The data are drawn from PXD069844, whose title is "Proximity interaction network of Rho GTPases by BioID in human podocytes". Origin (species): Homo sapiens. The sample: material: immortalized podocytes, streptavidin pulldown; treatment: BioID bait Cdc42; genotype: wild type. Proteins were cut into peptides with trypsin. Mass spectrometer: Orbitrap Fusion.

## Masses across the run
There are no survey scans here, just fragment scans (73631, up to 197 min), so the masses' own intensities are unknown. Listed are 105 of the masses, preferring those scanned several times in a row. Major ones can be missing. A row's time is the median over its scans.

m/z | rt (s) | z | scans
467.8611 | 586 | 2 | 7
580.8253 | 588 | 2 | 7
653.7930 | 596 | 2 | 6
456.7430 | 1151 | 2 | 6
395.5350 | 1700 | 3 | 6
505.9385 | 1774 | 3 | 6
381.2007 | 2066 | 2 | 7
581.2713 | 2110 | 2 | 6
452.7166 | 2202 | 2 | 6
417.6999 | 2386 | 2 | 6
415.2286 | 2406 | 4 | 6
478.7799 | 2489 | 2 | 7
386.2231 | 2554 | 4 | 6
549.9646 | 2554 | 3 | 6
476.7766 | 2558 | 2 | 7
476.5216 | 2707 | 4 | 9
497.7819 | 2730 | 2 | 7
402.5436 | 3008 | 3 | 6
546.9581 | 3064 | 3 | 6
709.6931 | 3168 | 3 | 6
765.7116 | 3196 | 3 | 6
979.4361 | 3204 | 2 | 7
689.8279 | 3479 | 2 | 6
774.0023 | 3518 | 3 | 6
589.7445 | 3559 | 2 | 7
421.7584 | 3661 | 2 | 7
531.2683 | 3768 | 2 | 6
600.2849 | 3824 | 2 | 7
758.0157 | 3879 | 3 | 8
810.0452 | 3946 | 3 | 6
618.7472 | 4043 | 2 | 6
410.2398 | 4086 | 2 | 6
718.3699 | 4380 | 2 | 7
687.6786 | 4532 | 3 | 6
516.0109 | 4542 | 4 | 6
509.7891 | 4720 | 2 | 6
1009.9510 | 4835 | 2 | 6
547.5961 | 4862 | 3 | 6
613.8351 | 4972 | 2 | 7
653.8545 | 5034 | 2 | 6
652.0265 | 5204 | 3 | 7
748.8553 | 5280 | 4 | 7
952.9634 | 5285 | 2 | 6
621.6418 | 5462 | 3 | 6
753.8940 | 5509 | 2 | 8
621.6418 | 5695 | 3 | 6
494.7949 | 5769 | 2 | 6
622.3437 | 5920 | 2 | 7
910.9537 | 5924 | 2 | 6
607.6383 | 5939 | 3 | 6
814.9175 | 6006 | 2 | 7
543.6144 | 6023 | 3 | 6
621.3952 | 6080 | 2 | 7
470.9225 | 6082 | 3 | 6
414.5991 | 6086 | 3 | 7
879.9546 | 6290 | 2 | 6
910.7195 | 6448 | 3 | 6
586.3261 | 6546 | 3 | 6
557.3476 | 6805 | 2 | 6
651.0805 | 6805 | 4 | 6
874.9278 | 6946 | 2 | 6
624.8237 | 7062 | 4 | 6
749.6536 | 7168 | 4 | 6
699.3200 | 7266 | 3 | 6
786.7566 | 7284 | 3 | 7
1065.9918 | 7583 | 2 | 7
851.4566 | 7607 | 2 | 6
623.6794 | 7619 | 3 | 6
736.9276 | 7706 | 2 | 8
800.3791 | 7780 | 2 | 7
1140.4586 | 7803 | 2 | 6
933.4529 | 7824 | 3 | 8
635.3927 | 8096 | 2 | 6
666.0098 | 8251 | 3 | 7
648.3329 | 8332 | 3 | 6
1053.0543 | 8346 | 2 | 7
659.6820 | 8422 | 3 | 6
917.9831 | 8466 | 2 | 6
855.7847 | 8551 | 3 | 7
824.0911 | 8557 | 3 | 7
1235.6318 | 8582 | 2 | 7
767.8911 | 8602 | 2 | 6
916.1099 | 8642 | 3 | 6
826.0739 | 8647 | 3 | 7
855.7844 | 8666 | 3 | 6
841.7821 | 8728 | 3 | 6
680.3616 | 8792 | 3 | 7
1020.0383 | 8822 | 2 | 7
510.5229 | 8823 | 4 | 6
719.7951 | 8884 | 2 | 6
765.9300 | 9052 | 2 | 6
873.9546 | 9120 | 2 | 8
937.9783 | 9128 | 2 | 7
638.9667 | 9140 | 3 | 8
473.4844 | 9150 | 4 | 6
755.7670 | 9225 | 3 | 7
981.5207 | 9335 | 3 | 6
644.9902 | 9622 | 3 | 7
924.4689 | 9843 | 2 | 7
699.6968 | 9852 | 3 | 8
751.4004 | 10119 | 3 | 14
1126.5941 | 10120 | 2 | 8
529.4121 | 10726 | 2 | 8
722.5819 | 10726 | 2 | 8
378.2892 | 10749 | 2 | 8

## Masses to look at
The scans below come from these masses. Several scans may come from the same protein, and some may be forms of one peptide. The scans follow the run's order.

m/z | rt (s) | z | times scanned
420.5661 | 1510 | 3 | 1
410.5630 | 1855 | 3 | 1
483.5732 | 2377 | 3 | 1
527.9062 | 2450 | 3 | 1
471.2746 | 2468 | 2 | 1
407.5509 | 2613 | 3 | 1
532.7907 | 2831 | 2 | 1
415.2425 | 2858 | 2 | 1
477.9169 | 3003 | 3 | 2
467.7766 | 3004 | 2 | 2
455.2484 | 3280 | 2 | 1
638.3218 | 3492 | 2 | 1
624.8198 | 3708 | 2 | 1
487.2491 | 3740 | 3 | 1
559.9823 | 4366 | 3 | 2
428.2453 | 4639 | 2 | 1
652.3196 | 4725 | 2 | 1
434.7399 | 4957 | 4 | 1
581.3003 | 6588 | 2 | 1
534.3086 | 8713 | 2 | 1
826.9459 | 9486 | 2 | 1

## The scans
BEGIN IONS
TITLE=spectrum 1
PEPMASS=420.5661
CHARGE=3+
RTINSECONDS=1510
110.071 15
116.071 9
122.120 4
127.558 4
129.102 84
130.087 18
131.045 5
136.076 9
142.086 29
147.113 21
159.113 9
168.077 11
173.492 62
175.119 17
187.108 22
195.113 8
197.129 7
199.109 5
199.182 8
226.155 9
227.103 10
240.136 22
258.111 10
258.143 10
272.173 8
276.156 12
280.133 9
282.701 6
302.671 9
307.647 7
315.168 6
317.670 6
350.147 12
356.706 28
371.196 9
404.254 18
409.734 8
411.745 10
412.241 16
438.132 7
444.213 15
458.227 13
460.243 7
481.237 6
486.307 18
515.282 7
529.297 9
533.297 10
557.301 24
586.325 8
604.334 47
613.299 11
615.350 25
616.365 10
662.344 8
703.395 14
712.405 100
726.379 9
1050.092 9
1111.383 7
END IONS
Ranking:
  K(+58.01)QEIVAEKEK: leaning, 75%
From: Coronin-1C (CORO1C, Q9ULV4), if the peptide is right
Peak identities: 147.113: y1, 276.156: y2, 404.254: y3, 533.297: y4, 604.334: y5, 302.671: y5^2, 703.395: y6, 315.168: b2, 444.213: b3, 557.301: b4, 129.102: y1-18, 130.087: y1-17, 258.143: y2-18, 515.282: y4-18, 586.325: y5-18, 159.113: a1, 371.196: internal QEI, 458.227: internal AEKE

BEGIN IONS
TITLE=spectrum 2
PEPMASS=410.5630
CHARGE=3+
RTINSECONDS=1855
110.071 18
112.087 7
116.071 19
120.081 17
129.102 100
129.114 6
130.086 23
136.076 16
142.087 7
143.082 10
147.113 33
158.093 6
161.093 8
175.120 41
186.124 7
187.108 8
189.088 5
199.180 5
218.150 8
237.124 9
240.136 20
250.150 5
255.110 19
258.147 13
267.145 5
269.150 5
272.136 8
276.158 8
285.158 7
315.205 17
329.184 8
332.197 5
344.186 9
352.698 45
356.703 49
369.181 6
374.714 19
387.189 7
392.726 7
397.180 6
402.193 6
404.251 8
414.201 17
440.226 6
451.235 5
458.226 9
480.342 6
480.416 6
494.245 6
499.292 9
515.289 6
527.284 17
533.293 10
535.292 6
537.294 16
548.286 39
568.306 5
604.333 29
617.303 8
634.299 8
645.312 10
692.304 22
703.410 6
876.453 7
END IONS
Ranking:
  (+27.99)-KQEIVAEKEK: tentative, 55%
  K(+27.99)QEIVAEKEK: doubtful, 30%
From: Coronin-1C (CORO1C, Q9ULV4)
Peak identities (best match): 147.113: y1, 276.158: y2, 404.251: y3, 533.293: y4, 267.145: y4^2, 604.333: y5, 703.410: y6, 537.294: y9^2, 285.158: b2, 143.082: b2^2, 414.201: b3, 527.284: b4, 130.086: y1-17, 258.147: y2-18, 515.289: y4-18, 129.102: a1, 499.292: a4, 329.184: internal AEK, 369.181: internal EKE-18, 387.189: internal EKE, 458.226: internal AEKE

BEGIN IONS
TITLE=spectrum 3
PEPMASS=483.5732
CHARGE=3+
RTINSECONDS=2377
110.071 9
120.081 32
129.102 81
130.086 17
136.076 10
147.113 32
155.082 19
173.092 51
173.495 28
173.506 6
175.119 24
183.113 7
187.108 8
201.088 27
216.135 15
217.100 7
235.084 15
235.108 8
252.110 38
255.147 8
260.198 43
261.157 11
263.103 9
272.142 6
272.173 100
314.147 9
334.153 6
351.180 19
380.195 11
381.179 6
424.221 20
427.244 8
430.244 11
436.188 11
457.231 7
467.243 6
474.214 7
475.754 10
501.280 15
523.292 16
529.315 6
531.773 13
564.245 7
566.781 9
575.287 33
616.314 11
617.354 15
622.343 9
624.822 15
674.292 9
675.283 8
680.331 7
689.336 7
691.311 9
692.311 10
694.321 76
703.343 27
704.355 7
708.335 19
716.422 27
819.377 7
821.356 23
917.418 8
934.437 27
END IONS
Ranking:
  AEVSKLEQQC(+58.01)QK: confident, 99%
From: Nuclear mitotic apparatus protein 1 (NUMA1, Q14980)
Peak identities: 147.113: y1, 436.188: y3, 564.245: y4, 692.311: y5, 821.356: y6, 934.437: y7, 531.773: y8^2, 575.287: y9^2, 624.822: y10^2, 689.336: y11^2, 201.088: b2, 129.102: y1-18, 130.086: y1-17, 675.283: y5-17, 917.418: y7-17, 566.781: y9-17^2, 616.314: y10-17^2, 680.331: y11-18^2, 173.092: a2
Likely co-fragmented peptide: NHVIEDIK, charge 2, m/z 484.26; its peaks: 252.110: b2, 260.198: y2, 351.180: b3, 617.354: y5, 708.335: b6, 716.422: y6

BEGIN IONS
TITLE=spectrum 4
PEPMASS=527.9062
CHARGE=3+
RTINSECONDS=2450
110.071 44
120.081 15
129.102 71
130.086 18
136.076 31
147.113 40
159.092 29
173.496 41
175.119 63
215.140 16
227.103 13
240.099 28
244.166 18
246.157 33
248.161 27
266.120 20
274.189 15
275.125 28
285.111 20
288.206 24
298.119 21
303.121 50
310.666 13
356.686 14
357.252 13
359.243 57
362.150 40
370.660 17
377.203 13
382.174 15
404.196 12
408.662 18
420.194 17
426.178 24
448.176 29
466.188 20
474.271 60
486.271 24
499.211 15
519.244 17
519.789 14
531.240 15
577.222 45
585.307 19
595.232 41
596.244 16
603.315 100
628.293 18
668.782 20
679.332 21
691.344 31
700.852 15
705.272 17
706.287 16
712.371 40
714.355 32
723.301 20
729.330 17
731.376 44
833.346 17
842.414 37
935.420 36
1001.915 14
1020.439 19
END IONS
Ranking:
  (+27.99)-HHYEQQQEDLAR: fairly confident, 90%
From: Chromodomain-helicase-DNA-binding protein 4 (CHD4, Q14839) (or a close relative)
Peak identities: 175.119: y1, 246.157: y2, 359.243: y3, 474.271: y4, 603.315: y5, 731.376: y6, 303.121: b2, 466.188: b3, 595.232: b4, 298.119: b4^2, 723.301: b5, 362.150: b5^2, 426.178: b6^2, 668.782: b10^2, 585.307: y5-18, 714.355: y6-17, 842.414: y7-17, 285.111: b2-18, 448.176: b3-18, 577.222: b4-18, 705.272: b5-18, 833.346: b6-18, 275.125: a2, 110.071: immonium H, 136.076: immonium Y

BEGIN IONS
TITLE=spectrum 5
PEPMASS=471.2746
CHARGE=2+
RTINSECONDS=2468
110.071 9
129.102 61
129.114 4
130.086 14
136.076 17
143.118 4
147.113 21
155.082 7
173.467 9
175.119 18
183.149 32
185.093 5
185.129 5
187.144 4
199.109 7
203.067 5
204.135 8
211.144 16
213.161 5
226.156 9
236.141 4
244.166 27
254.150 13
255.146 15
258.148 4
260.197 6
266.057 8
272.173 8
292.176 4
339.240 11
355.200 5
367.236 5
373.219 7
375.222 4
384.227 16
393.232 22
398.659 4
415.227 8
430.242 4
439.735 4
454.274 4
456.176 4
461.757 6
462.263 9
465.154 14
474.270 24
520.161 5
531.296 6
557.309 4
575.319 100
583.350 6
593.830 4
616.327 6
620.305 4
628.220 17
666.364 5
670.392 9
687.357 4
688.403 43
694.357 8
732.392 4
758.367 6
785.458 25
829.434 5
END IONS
Ranking:
  K(+27.99)PLTTTPR: tentative, 45%
  (+27.99)-KPLTTTPR: tentative, 45%
From: Ribosomal RNA processing protein 1 homolog B (RRP1B, Q14684)
Peak identities (best match): 175.119: y1, 272.173: y2, 373.219: y3, 474.270: y4, 575.319: y5, 688.403: y6, 785.458: y7, 393.232: y7^2, 254.150: b2, 367.236: b3, 255.146: y2-17, 557.309: y5-18, 670.392: y6-18, 384.227: y7-18^2, 236.141: b2-18, 129.102: a1, 226.156: a2, 339.240: a3, 183.149: internal PL-28, 199.109: internal TP, 211.144: internal PL, 129.114: immonium R

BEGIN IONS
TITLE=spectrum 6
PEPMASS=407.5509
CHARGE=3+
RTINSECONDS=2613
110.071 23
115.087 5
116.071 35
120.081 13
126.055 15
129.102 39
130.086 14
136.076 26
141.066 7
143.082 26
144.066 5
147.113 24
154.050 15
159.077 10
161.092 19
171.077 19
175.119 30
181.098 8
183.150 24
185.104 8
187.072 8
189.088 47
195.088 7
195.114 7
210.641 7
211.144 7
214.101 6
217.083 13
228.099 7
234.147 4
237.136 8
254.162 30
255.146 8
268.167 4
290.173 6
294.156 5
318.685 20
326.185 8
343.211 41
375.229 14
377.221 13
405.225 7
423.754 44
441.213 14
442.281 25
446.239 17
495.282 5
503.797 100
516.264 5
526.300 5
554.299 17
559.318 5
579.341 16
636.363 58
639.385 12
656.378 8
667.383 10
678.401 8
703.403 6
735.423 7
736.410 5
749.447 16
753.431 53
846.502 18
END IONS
Ranking:
  STGEPLGHVPAR: confident, 99%
From: Lipoma-preferred partner (LPP, Q93052)
Peak identities: 175.119: y1, 343.211: y3, 442.281: y4, 579.341: y5, 290.173: y5^2, 636.363: y6, 318.685: y6^2, 749.447: y7, 375.229: y7^2, 846.502: y8, 423.754: y8^2, 189.088: b2, 326.185: y3-17, 171.077: b2-18, 228.099: b3-18, 161.092: a2, 268.167: internal PLG, 294.156: internal GHV, 405.225: internal PLGH, 110.071: immonium H

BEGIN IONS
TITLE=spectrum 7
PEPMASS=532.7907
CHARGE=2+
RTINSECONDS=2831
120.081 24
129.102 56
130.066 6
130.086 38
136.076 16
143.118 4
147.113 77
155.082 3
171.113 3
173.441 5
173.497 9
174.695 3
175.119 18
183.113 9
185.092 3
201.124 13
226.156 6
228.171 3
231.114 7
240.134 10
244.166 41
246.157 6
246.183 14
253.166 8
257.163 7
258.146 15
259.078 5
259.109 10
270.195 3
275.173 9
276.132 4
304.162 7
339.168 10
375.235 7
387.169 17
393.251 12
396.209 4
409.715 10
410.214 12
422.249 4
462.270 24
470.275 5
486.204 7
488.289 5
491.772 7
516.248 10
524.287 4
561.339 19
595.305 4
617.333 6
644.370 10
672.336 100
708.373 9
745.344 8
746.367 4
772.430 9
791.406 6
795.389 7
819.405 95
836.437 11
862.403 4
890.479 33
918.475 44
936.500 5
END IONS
Ranking:
  LRAESDFVK: confident, 99%
From: Ribosomal RNA processing protein 1 homolog B (RRP1B, Q14684)
Peak identities: 147.113: y1, 246.183: y2, 393.251: y3, 795.389: y7, 270.195: b2, 470.275: b4, 672.336: b6, 819.405: b7, 918.475: b8, 129.102: y1-18, 130.086: y1-17, 228.171: y2-18, 253.166: b2-17, 791.406: a7, 890.479: a8, 120.081: immonium F

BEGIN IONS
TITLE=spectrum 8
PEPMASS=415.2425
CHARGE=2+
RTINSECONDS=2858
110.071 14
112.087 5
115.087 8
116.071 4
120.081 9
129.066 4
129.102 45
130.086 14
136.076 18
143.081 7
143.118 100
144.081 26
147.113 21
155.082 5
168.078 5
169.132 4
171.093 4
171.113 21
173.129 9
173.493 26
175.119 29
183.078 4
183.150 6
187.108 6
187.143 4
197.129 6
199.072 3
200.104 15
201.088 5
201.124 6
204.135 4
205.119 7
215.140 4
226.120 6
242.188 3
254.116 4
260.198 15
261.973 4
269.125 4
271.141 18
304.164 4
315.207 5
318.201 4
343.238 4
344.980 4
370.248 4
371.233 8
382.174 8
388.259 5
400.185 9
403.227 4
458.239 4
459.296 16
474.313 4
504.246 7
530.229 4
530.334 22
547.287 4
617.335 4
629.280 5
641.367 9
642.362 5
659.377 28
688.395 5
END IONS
Ranking:
  GLEAAQIK: confident, 98%
From: Nuclear mitotic apparatus protein 1 (NUMA1, Q14980)
Peak identities: 147.113: y1, 260.198: y2, 388.259: y3, 459.296: y4, 530.334: y5, 659.377: y6, 171.113: b2, 129.102: y1-18, 130.086: y1-17, 242.188: y2-18, 370.248: y3-18, 371.233: y3-17, 641.367: y6-18, 143.118: a2, 271.141: internal AAQ, 400.185: internal EAAQ

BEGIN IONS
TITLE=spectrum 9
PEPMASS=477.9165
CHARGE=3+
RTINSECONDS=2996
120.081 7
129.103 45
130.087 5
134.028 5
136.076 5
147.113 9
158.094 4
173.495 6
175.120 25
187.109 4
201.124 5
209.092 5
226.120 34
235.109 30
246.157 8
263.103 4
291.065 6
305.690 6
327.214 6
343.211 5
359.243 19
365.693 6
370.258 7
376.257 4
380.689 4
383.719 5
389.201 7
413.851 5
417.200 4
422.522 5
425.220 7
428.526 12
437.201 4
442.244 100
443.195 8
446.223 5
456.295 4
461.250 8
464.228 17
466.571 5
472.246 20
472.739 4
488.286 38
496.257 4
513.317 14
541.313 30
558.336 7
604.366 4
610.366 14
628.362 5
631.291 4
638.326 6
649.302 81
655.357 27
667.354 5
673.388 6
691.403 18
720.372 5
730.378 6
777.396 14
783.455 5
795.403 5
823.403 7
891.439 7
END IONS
Ranking:
  RGLDVNKC(+58.01)EIAR: confident, 99%
From: Coronin-1C (CORO1C, Q9ULV4)
Peak identities: 175.120: y1, 246.157: y2, 359.243: y3, 488.286: y4, 649.302: y5, 777.396: y6, 389.201: y6^2, 891.439: y7, 446.223: y7^2, 638.326: y11^2, 327.214: b3, 442.244: b4, 541.313: b5, 655.357: b6, 783.455: b7, 472.739: b8^2, 158.094: y1-17, 631.291: y5-18, 380.689: y6-17^2, 425.220: b4-17, 383.719: b7-17^2, 464.228: b8-17^2, 513.317: a5, 472.246: precursor-17^3, 291.065: internal C(+58.01)E

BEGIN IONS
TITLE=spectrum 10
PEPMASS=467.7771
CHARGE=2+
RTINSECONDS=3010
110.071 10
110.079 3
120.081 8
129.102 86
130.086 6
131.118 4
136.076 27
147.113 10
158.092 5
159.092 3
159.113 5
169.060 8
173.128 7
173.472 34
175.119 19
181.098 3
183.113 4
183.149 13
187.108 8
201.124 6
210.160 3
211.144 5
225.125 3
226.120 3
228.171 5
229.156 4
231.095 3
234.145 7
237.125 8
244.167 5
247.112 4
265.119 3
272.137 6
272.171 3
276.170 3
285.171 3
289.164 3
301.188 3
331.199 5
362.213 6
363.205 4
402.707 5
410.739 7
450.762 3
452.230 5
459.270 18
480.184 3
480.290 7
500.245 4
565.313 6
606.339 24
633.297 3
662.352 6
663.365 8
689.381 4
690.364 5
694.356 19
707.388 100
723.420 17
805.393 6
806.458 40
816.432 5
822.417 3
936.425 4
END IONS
Ranking:
  KVTFGLNR: confident, 99%
From: Ribosomal RNA processing protein 1 homolog B (RRP1B, Q14684)
Peak identities: 175.119: y1, 289.164: y2, 459.270: y4, 606.339: y5, 707.388: y6, 806.458: y7, 228.171: b2, 158.092: y1-17, 272.137: y2-17, 689.381: y6-18, 690.364: y6-17, 210.160: b2-18, 211.144: b2-17, 120.081: immonium F

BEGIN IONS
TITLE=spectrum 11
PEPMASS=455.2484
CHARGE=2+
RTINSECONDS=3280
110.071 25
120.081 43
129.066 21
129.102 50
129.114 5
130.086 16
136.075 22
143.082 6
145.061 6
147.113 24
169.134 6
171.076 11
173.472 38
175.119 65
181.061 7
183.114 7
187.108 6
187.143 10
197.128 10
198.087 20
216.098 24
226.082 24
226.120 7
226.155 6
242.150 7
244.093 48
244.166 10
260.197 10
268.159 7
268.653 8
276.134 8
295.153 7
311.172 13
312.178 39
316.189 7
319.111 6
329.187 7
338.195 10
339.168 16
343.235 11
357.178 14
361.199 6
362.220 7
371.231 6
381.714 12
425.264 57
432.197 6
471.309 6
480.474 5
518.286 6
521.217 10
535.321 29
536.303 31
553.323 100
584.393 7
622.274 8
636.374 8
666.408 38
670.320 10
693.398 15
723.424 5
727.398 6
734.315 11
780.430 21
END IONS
Ranking:
  (+27.99)-NTLQLHR: fairly confident, 85%
From: Large ribosomal subunit protein eL15 (RPL15, P61313)
Peak identities: 175.119: y1, 312.178: y2, 425.264: y3, 553.323: y4, 666.408: y5, 244.093: b2, 357.178: b3, 295.153: y2-17, 536.303: y4-17, 268.653: y4-17^2, 226.082: b2-18, 339.168: b3-18, 216.098: a2, 329.187: a3, 242.150: internal LQ, 110.071: immonium H, 129.114: immonium R

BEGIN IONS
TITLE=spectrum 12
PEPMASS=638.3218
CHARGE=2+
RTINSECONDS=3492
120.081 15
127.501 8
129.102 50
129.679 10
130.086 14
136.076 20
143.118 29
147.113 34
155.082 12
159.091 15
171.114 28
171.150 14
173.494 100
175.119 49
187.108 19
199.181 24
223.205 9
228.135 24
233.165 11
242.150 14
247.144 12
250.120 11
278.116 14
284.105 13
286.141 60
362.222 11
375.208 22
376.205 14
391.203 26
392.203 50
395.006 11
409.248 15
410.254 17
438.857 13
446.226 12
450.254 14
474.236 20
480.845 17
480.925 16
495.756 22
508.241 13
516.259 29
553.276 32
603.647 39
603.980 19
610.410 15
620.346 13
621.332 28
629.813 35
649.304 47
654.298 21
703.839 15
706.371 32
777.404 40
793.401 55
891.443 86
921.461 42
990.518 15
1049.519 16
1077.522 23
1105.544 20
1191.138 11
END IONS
Compared with scan 9, the neutral mass is about 156.10 Da lighter. Recurring here: that scan's y1, y5, y6, y7 and y7^2. Moved by the same mass: that scan's b3 to 171.114 (b2 here), b4 to 286.141 (b3 here).
Ranking:
  GLDVNKC(+58.01)EIAR: confident, 99%
From: Coronin-1C (CORO1C, Q9ULV4)
Peak identities: 175.119: y1, 649.304: y5, 777.404: y6, 891.443: y7, 446.226: y7^2, 990.518: y8, 495.756: y8^2, 1105.544: y9, 553.276: y9^2, 171.114: b2, 286.141: b3, 143.118: a2, 629.813: precursor-17^2

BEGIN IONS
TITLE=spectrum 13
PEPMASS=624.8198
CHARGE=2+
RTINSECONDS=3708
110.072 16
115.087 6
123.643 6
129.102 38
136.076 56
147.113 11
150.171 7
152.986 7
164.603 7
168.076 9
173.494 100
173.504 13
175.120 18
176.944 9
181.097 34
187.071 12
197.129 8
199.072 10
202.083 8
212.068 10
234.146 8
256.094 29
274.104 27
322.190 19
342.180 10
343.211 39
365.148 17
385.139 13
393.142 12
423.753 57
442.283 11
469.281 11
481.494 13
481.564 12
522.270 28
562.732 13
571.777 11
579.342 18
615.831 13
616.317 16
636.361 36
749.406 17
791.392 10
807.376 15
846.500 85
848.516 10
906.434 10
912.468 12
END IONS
Compared with scan 6, this peptide measures about 27.99 Da heavier. Recurring here: scan 6's y1, y3, y4, y5, y6, y8 and y8^2.
Ranking:
  (+27.99)-STGEPLGHVPAR: leaning, 65%
  S(+27.99)TGEPLGHVPAR: doubtful, 15%
  ST(+27.99)GEPLGHVPAR: doubtful, 5%
From: Lipoma-preferred partner (LPP, Q93052)
Peak identities (best match): 175.120: y1, 343.211: y3, 442.283: y4, 579.342: y5, 636.361: y6, 846.500: y8, 423.753: y8^2, 274.104: b3, 807.376: b8, 906.434: b9, 199.072: b2-18, 256.094: b3-18, 385.139: b4-18, 616.317: precursor-17^2, 187.071: internal GE, 197.129: internal VP, 110.072: immonium H

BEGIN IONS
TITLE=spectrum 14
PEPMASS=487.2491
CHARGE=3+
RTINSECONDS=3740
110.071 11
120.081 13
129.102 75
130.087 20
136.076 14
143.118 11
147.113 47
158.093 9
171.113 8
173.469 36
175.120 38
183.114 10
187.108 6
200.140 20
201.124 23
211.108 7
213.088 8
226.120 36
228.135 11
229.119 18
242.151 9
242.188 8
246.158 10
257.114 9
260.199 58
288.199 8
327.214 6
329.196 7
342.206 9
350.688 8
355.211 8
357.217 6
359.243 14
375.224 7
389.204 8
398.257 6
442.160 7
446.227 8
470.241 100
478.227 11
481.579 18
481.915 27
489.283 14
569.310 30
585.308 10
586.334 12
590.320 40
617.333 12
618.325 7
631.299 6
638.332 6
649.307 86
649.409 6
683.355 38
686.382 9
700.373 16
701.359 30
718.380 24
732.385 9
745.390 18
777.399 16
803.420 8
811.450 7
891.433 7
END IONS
Against scan 9, this peptide measures about 28.00 Da heavier. Shared peaks include scan 9's y1, y2, y3, y5, y6, y6^2, y7^2 and y11^2. Moved by the same mass: that scan's b3 to 355.211, b4 to 470.241, b5 to 569.310, b6 to 683.355, b7 to 811.450.
Ranking:
  (+27.99)-RGLDVNKC(+58.01)EIAR: fairly confident, 85%
From: Coronin-1C (CORO1C, Q9ULV4)
Peak identities: 175.120: y1, 246.158: y2, 359.243: y3, 649.307: y5, 777.399: y6, 389.204: y6^2, 446.227: y7^2, 638.332: y11^2, 355.211: b3, 470.241: b4, 569.310: b5, 683.355: b6, 811.450: b7, 158.093: y1-17, 631.299: y5-18, 478.227: b8-17^2, 327.214: a3, 481.579: precursor-17^3, 481.915: precursor-17^3+i

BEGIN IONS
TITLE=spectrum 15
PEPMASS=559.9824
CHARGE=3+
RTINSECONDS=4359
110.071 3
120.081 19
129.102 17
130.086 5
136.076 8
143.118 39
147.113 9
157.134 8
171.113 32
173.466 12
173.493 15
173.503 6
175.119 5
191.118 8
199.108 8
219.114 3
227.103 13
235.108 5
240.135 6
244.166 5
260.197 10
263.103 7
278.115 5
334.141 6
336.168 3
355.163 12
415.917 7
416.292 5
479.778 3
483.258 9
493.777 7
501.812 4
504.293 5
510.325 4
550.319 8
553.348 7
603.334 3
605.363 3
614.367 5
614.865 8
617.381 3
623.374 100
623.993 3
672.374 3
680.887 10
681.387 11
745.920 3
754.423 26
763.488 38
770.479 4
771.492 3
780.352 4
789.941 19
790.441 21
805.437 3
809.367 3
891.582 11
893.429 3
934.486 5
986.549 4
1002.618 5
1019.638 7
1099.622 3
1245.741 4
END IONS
Ranking:
  VAFDPEQKPLHGVLK: confident, 99%
From: Ribosomal RNA processing protein 1 homolog B (RRP1B, Q14684)
Peak identities: 147.113: y1, 260.197: y2, 416.292: y4, 553.348: y5, 763.488: y7, 891.582: y8, 1019.638: y9, 510.325: y9^2, 1245.741: y11, 623.374: y11^2, 680.887: y12^2, 754.423: y13^2, 789.941: y14^2, 171.113: b2, 129.102: y1-18, 130.086: y1-17, 1002.618: y9-17, 501.812: y9-17^2, 614.367: y11-18^2, 614.865: y11-17^2, 672.374: y12-17^2, 143.118: a2, 191.118: internal AF-28, 199.108: internal PE-28, 219.114: internal AF, 227.103: internal PE, 235.108: internal FD-28, 263.103: internal FD, 334.141: internal AFD, 355.163: internal PEQ, 483.258: internal PEQK, 504.293: internal PLHGV, 617.381: internal PLHGVL, 110.071: immonium H, 120.081: immonium F, 681.387: y12^2+i, 790.441: y14^2+i

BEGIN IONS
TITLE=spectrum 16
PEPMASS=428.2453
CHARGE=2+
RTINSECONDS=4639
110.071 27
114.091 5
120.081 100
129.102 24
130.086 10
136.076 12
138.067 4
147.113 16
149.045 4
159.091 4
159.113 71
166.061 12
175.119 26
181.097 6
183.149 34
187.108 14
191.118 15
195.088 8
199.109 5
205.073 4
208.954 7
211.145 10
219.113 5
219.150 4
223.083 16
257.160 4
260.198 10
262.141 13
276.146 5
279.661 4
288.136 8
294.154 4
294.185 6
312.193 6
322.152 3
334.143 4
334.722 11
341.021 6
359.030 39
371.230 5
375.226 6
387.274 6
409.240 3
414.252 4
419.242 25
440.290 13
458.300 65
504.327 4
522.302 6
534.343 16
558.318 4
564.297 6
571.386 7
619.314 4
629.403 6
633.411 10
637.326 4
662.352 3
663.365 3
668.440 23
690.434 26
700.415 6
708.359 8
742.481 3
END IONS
Ranking:
  (+27.99)-HGVFLVR: fairly confident, 85%
From: Adapter molecule crk (CRK, P46108) (or a close relative)
Peak identities: 175.119: y1, 387.274: y3, 534.343: y4, 633.411: y5, 690.434: y6, 166.061: b1, 223.083: b2, 322.152: b3, 257.160: y2-17, 205.073: b2-18, 564.297: b5-18, 663.365: b6-18, 138.067: a1, 195.088: a2, 294.154: a3, 419.242: precursor-18^2, 110.071: immonium H, 120.081: immonium F

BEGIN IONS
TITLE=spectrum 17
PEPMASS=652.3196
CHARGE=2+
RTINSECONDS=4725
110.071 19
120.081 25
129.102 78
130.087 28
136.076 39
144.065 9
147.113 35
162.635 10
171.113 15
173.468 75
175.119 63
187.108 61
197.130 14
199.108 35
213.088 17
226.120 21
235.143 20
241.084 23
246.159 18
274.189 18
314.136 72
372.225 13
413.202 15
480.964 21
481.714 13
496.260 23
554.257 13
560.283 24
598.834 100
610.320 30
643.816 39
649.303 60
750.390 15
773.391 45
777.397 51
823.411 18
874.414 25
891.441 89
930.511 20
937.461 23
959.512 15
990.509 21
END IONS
Against scan 12, the neutral mass is about 28.00 Da heavier. Recurring here: that scan's y1, y5, y6, y7 and y8. Shifted by that mass: scan 12's b2 to 199.108, b3 to 314.136.
Ranking:
  (+27.99)-GLDVNKC(+58.01)EIAR: fairly confident, 85%
From: Coronin-1C (CORO1C, Q9ULV4)
Peak identities: 175.119: y1, 246.159: y2, 649.303: y5, 777.397: y6, 891.441: y7, 990.509: y8, 199.108: b2, 314.136: b3, 413.202: b4, 874.414: y7-17, 171.113: a2, 643.816: precursor-17^2

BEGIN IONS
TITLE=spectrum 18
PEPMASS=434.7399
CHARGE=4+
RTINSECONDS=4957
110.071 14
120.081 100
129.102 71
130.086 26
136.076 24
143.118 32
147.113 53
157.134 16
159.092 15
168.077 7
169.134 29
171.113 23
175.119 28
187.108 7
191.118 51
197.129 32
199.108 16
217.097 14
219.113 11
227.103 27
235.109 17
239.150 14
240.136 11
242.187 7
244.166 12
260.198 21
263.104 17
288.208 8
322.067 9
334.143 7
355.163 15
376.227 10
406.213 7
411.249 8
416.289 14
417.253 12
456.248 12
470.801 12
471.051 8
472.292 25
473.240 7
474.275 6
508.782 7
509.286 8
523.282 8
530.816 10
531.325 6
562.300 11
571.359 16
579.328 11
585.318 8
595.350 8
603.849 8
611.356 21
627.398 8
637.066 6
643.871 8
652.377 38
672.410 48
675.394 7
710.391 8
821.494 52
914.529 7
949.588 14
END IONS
Ranking: no peptide assigned

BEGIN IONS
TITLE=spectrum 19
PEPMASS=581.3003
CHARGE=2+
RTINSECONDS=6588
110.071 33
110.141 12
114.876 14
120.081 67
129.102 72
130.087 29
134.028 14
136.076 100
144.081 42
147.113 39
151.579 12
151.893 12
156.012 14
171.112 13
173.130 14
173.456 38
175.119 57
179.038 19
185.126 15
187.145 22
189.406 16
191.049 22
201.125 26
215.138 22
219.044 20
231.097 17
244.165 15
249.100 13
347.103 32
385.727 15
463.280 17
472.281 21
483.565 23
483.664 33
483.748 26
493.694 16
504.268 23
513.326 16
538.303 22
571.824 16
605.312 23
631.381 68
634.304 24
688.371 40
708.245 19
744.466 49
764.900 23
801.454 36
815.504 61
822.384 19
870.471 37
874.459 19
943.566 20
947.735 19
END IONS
Ranking:
  GC(+58.01)QALTELLR: confident, 99%
From: Signal-induced proliferation-associated 1-like protein 3 (SIPA1L3, O60292)
Peak identities: 175.119: y1, 631.381: y5, 744.466: y6, 815.504: y7, 943.566: y8, 472.281: y8^2, 219.044: b2, 347.103: b3, 463.280: y8-18^2, 191.049: a2

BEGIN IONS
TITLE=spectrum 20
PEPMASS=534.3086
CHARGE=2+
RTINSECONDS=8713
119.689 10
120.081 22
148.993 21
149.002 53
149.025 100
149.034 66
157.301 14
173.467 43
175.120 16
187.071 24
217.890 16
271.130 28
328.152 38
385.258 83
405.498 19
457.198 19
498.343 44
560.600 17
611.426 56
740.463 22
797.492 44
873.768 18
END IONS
Ranking:
  (+27.99)-ELGELIPLR: fairly confident, 90%
From: Nuclear mitotic apparatus protein 1 (NUMA1, Q14980)
Peak identities: 175.120: y1, 385.258: y3, 498.343: y4, 611.426: y5, 740.463: y6, 797.492: y7, 271.130: b2, 328.152: b3, 457.198: b4, 187.071: internal GE

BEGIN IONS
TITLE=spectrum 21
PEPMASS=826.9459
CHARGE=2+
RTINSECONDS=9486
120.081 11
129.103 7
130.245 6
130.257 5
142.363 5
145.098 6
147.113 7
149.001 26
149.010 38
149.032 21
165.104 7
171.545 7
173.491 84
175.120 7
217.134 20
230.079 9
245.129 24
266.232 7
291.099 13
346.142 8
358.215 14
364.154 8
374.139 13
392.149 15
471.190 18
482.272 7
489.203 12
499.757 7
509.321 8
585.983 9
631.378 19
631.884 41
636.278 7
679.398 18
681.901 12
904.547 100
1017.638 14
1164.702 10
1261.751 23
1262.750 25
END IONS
Ranking:
  (+27.99)-FDTPFLPKPLFFR: fairly confident, 85%
From: Ribosomal RNA processing protein 1 homolog B (RRP1B, Q14684)
Peak identities: 175.120: y1, 679.398: y5, 904.547: y7, 1017.638: y8, 509.321: y8^2, 1164.702: y9, 1261.751: y10, 631.378: y10^2, 681.901: y11^2, 291.099: b2, 392.149: b3, 489.203: b4, 636.278: b5, 374.139: b3-18, 471.190: b4-18, 364.154: a3, 217.134: internal PF-28, 245.129: internal PF, 358.215: internal PFL, 120.081: immonium F, 1262.750: y10+i

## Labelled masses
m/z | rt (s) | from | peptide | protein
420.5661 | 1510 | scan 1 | K(+58.01)QEIVAEKEK (uncertain) | CORO1C, if the peptide is right
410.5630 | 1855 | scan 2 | (+27.99)-KQEIVAEKEK (site uncertain) | CORO1C
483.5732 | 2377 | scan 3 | AEVSKLEQQC(+58.01)QK | NUMA1
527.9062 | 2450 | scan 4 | (+27.99)-HHYEQQQEDLAR | CHD4 (or a close relative)
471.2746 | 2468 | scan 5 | K(+27.99)PLTTTPR (site uncertain) | RRP1B
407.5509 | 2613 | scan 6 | STGEPLGHVPAR | LPP
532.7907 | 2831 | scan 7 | LRAESDFVK | RRP1B
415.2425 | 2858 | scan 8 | GLEAAQIK | NUMA1
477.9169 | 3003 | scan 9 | RGLDVNKC(+58.01)EIAR | CORO1C
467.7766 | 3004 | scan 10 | KVTFGLNR | RRP1B
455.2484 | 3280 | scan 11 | (+27.99)-NTLQLHR | RPL15
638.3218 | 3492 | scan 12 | GLDVNKC(+58.01)EIAR | CORO1C
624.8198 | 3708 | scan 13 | (+27.99)-STGEPLGHVPAR (site uncertain) | LPP
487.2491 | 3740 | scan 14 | (+27.99)-RGLDVNKC(+58.01)EIAR | CORO1C
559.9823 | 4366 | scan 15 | VAFDPEQKPLHGVLK | RRP1B
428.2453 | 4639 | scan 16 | (+27.99)-HGVFLVR | CRK (or a close relative)
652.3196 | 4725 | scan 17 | (+27.99)-GLDVNKC(+58.01)EIAR | CORO1C
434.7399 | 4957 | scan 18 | unlabelled | -
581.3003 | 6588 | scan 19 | GC(+58.01)QALTELLR | SIPA1L3
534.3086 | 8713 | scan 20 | (+27.99)-ELGELIPLR | NUMA1
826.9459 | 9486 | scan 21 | (+27.99)-FDTPFLPKPLFFR | RRP1B

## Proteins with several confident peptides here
- Scans 2, 9, 12, 14 and 17: 3 peptides of Coronin-1C (CORO1C, Q9ULV4). These scans cover residues 205-214 and 323-334 of its 474 residues. Scan 1 may belong here too.
- Scans 3, 8 and 20: 3 peptides of Nuclear mitotic apparatus protein 1 (NUMA1, Q14980). These scans cover residues 1071-1078, 1127-1138 and 1405-1413 of its 2115 residues.
- Scans 5, 7, 10, 15 and 21: 5 peptides of Ribosomal RNA processing protein 1 homolog B (RRP1B, Q14684). These scans cover residues 636-657, 683-690, 713-727 and 742-749 of its 758 residues.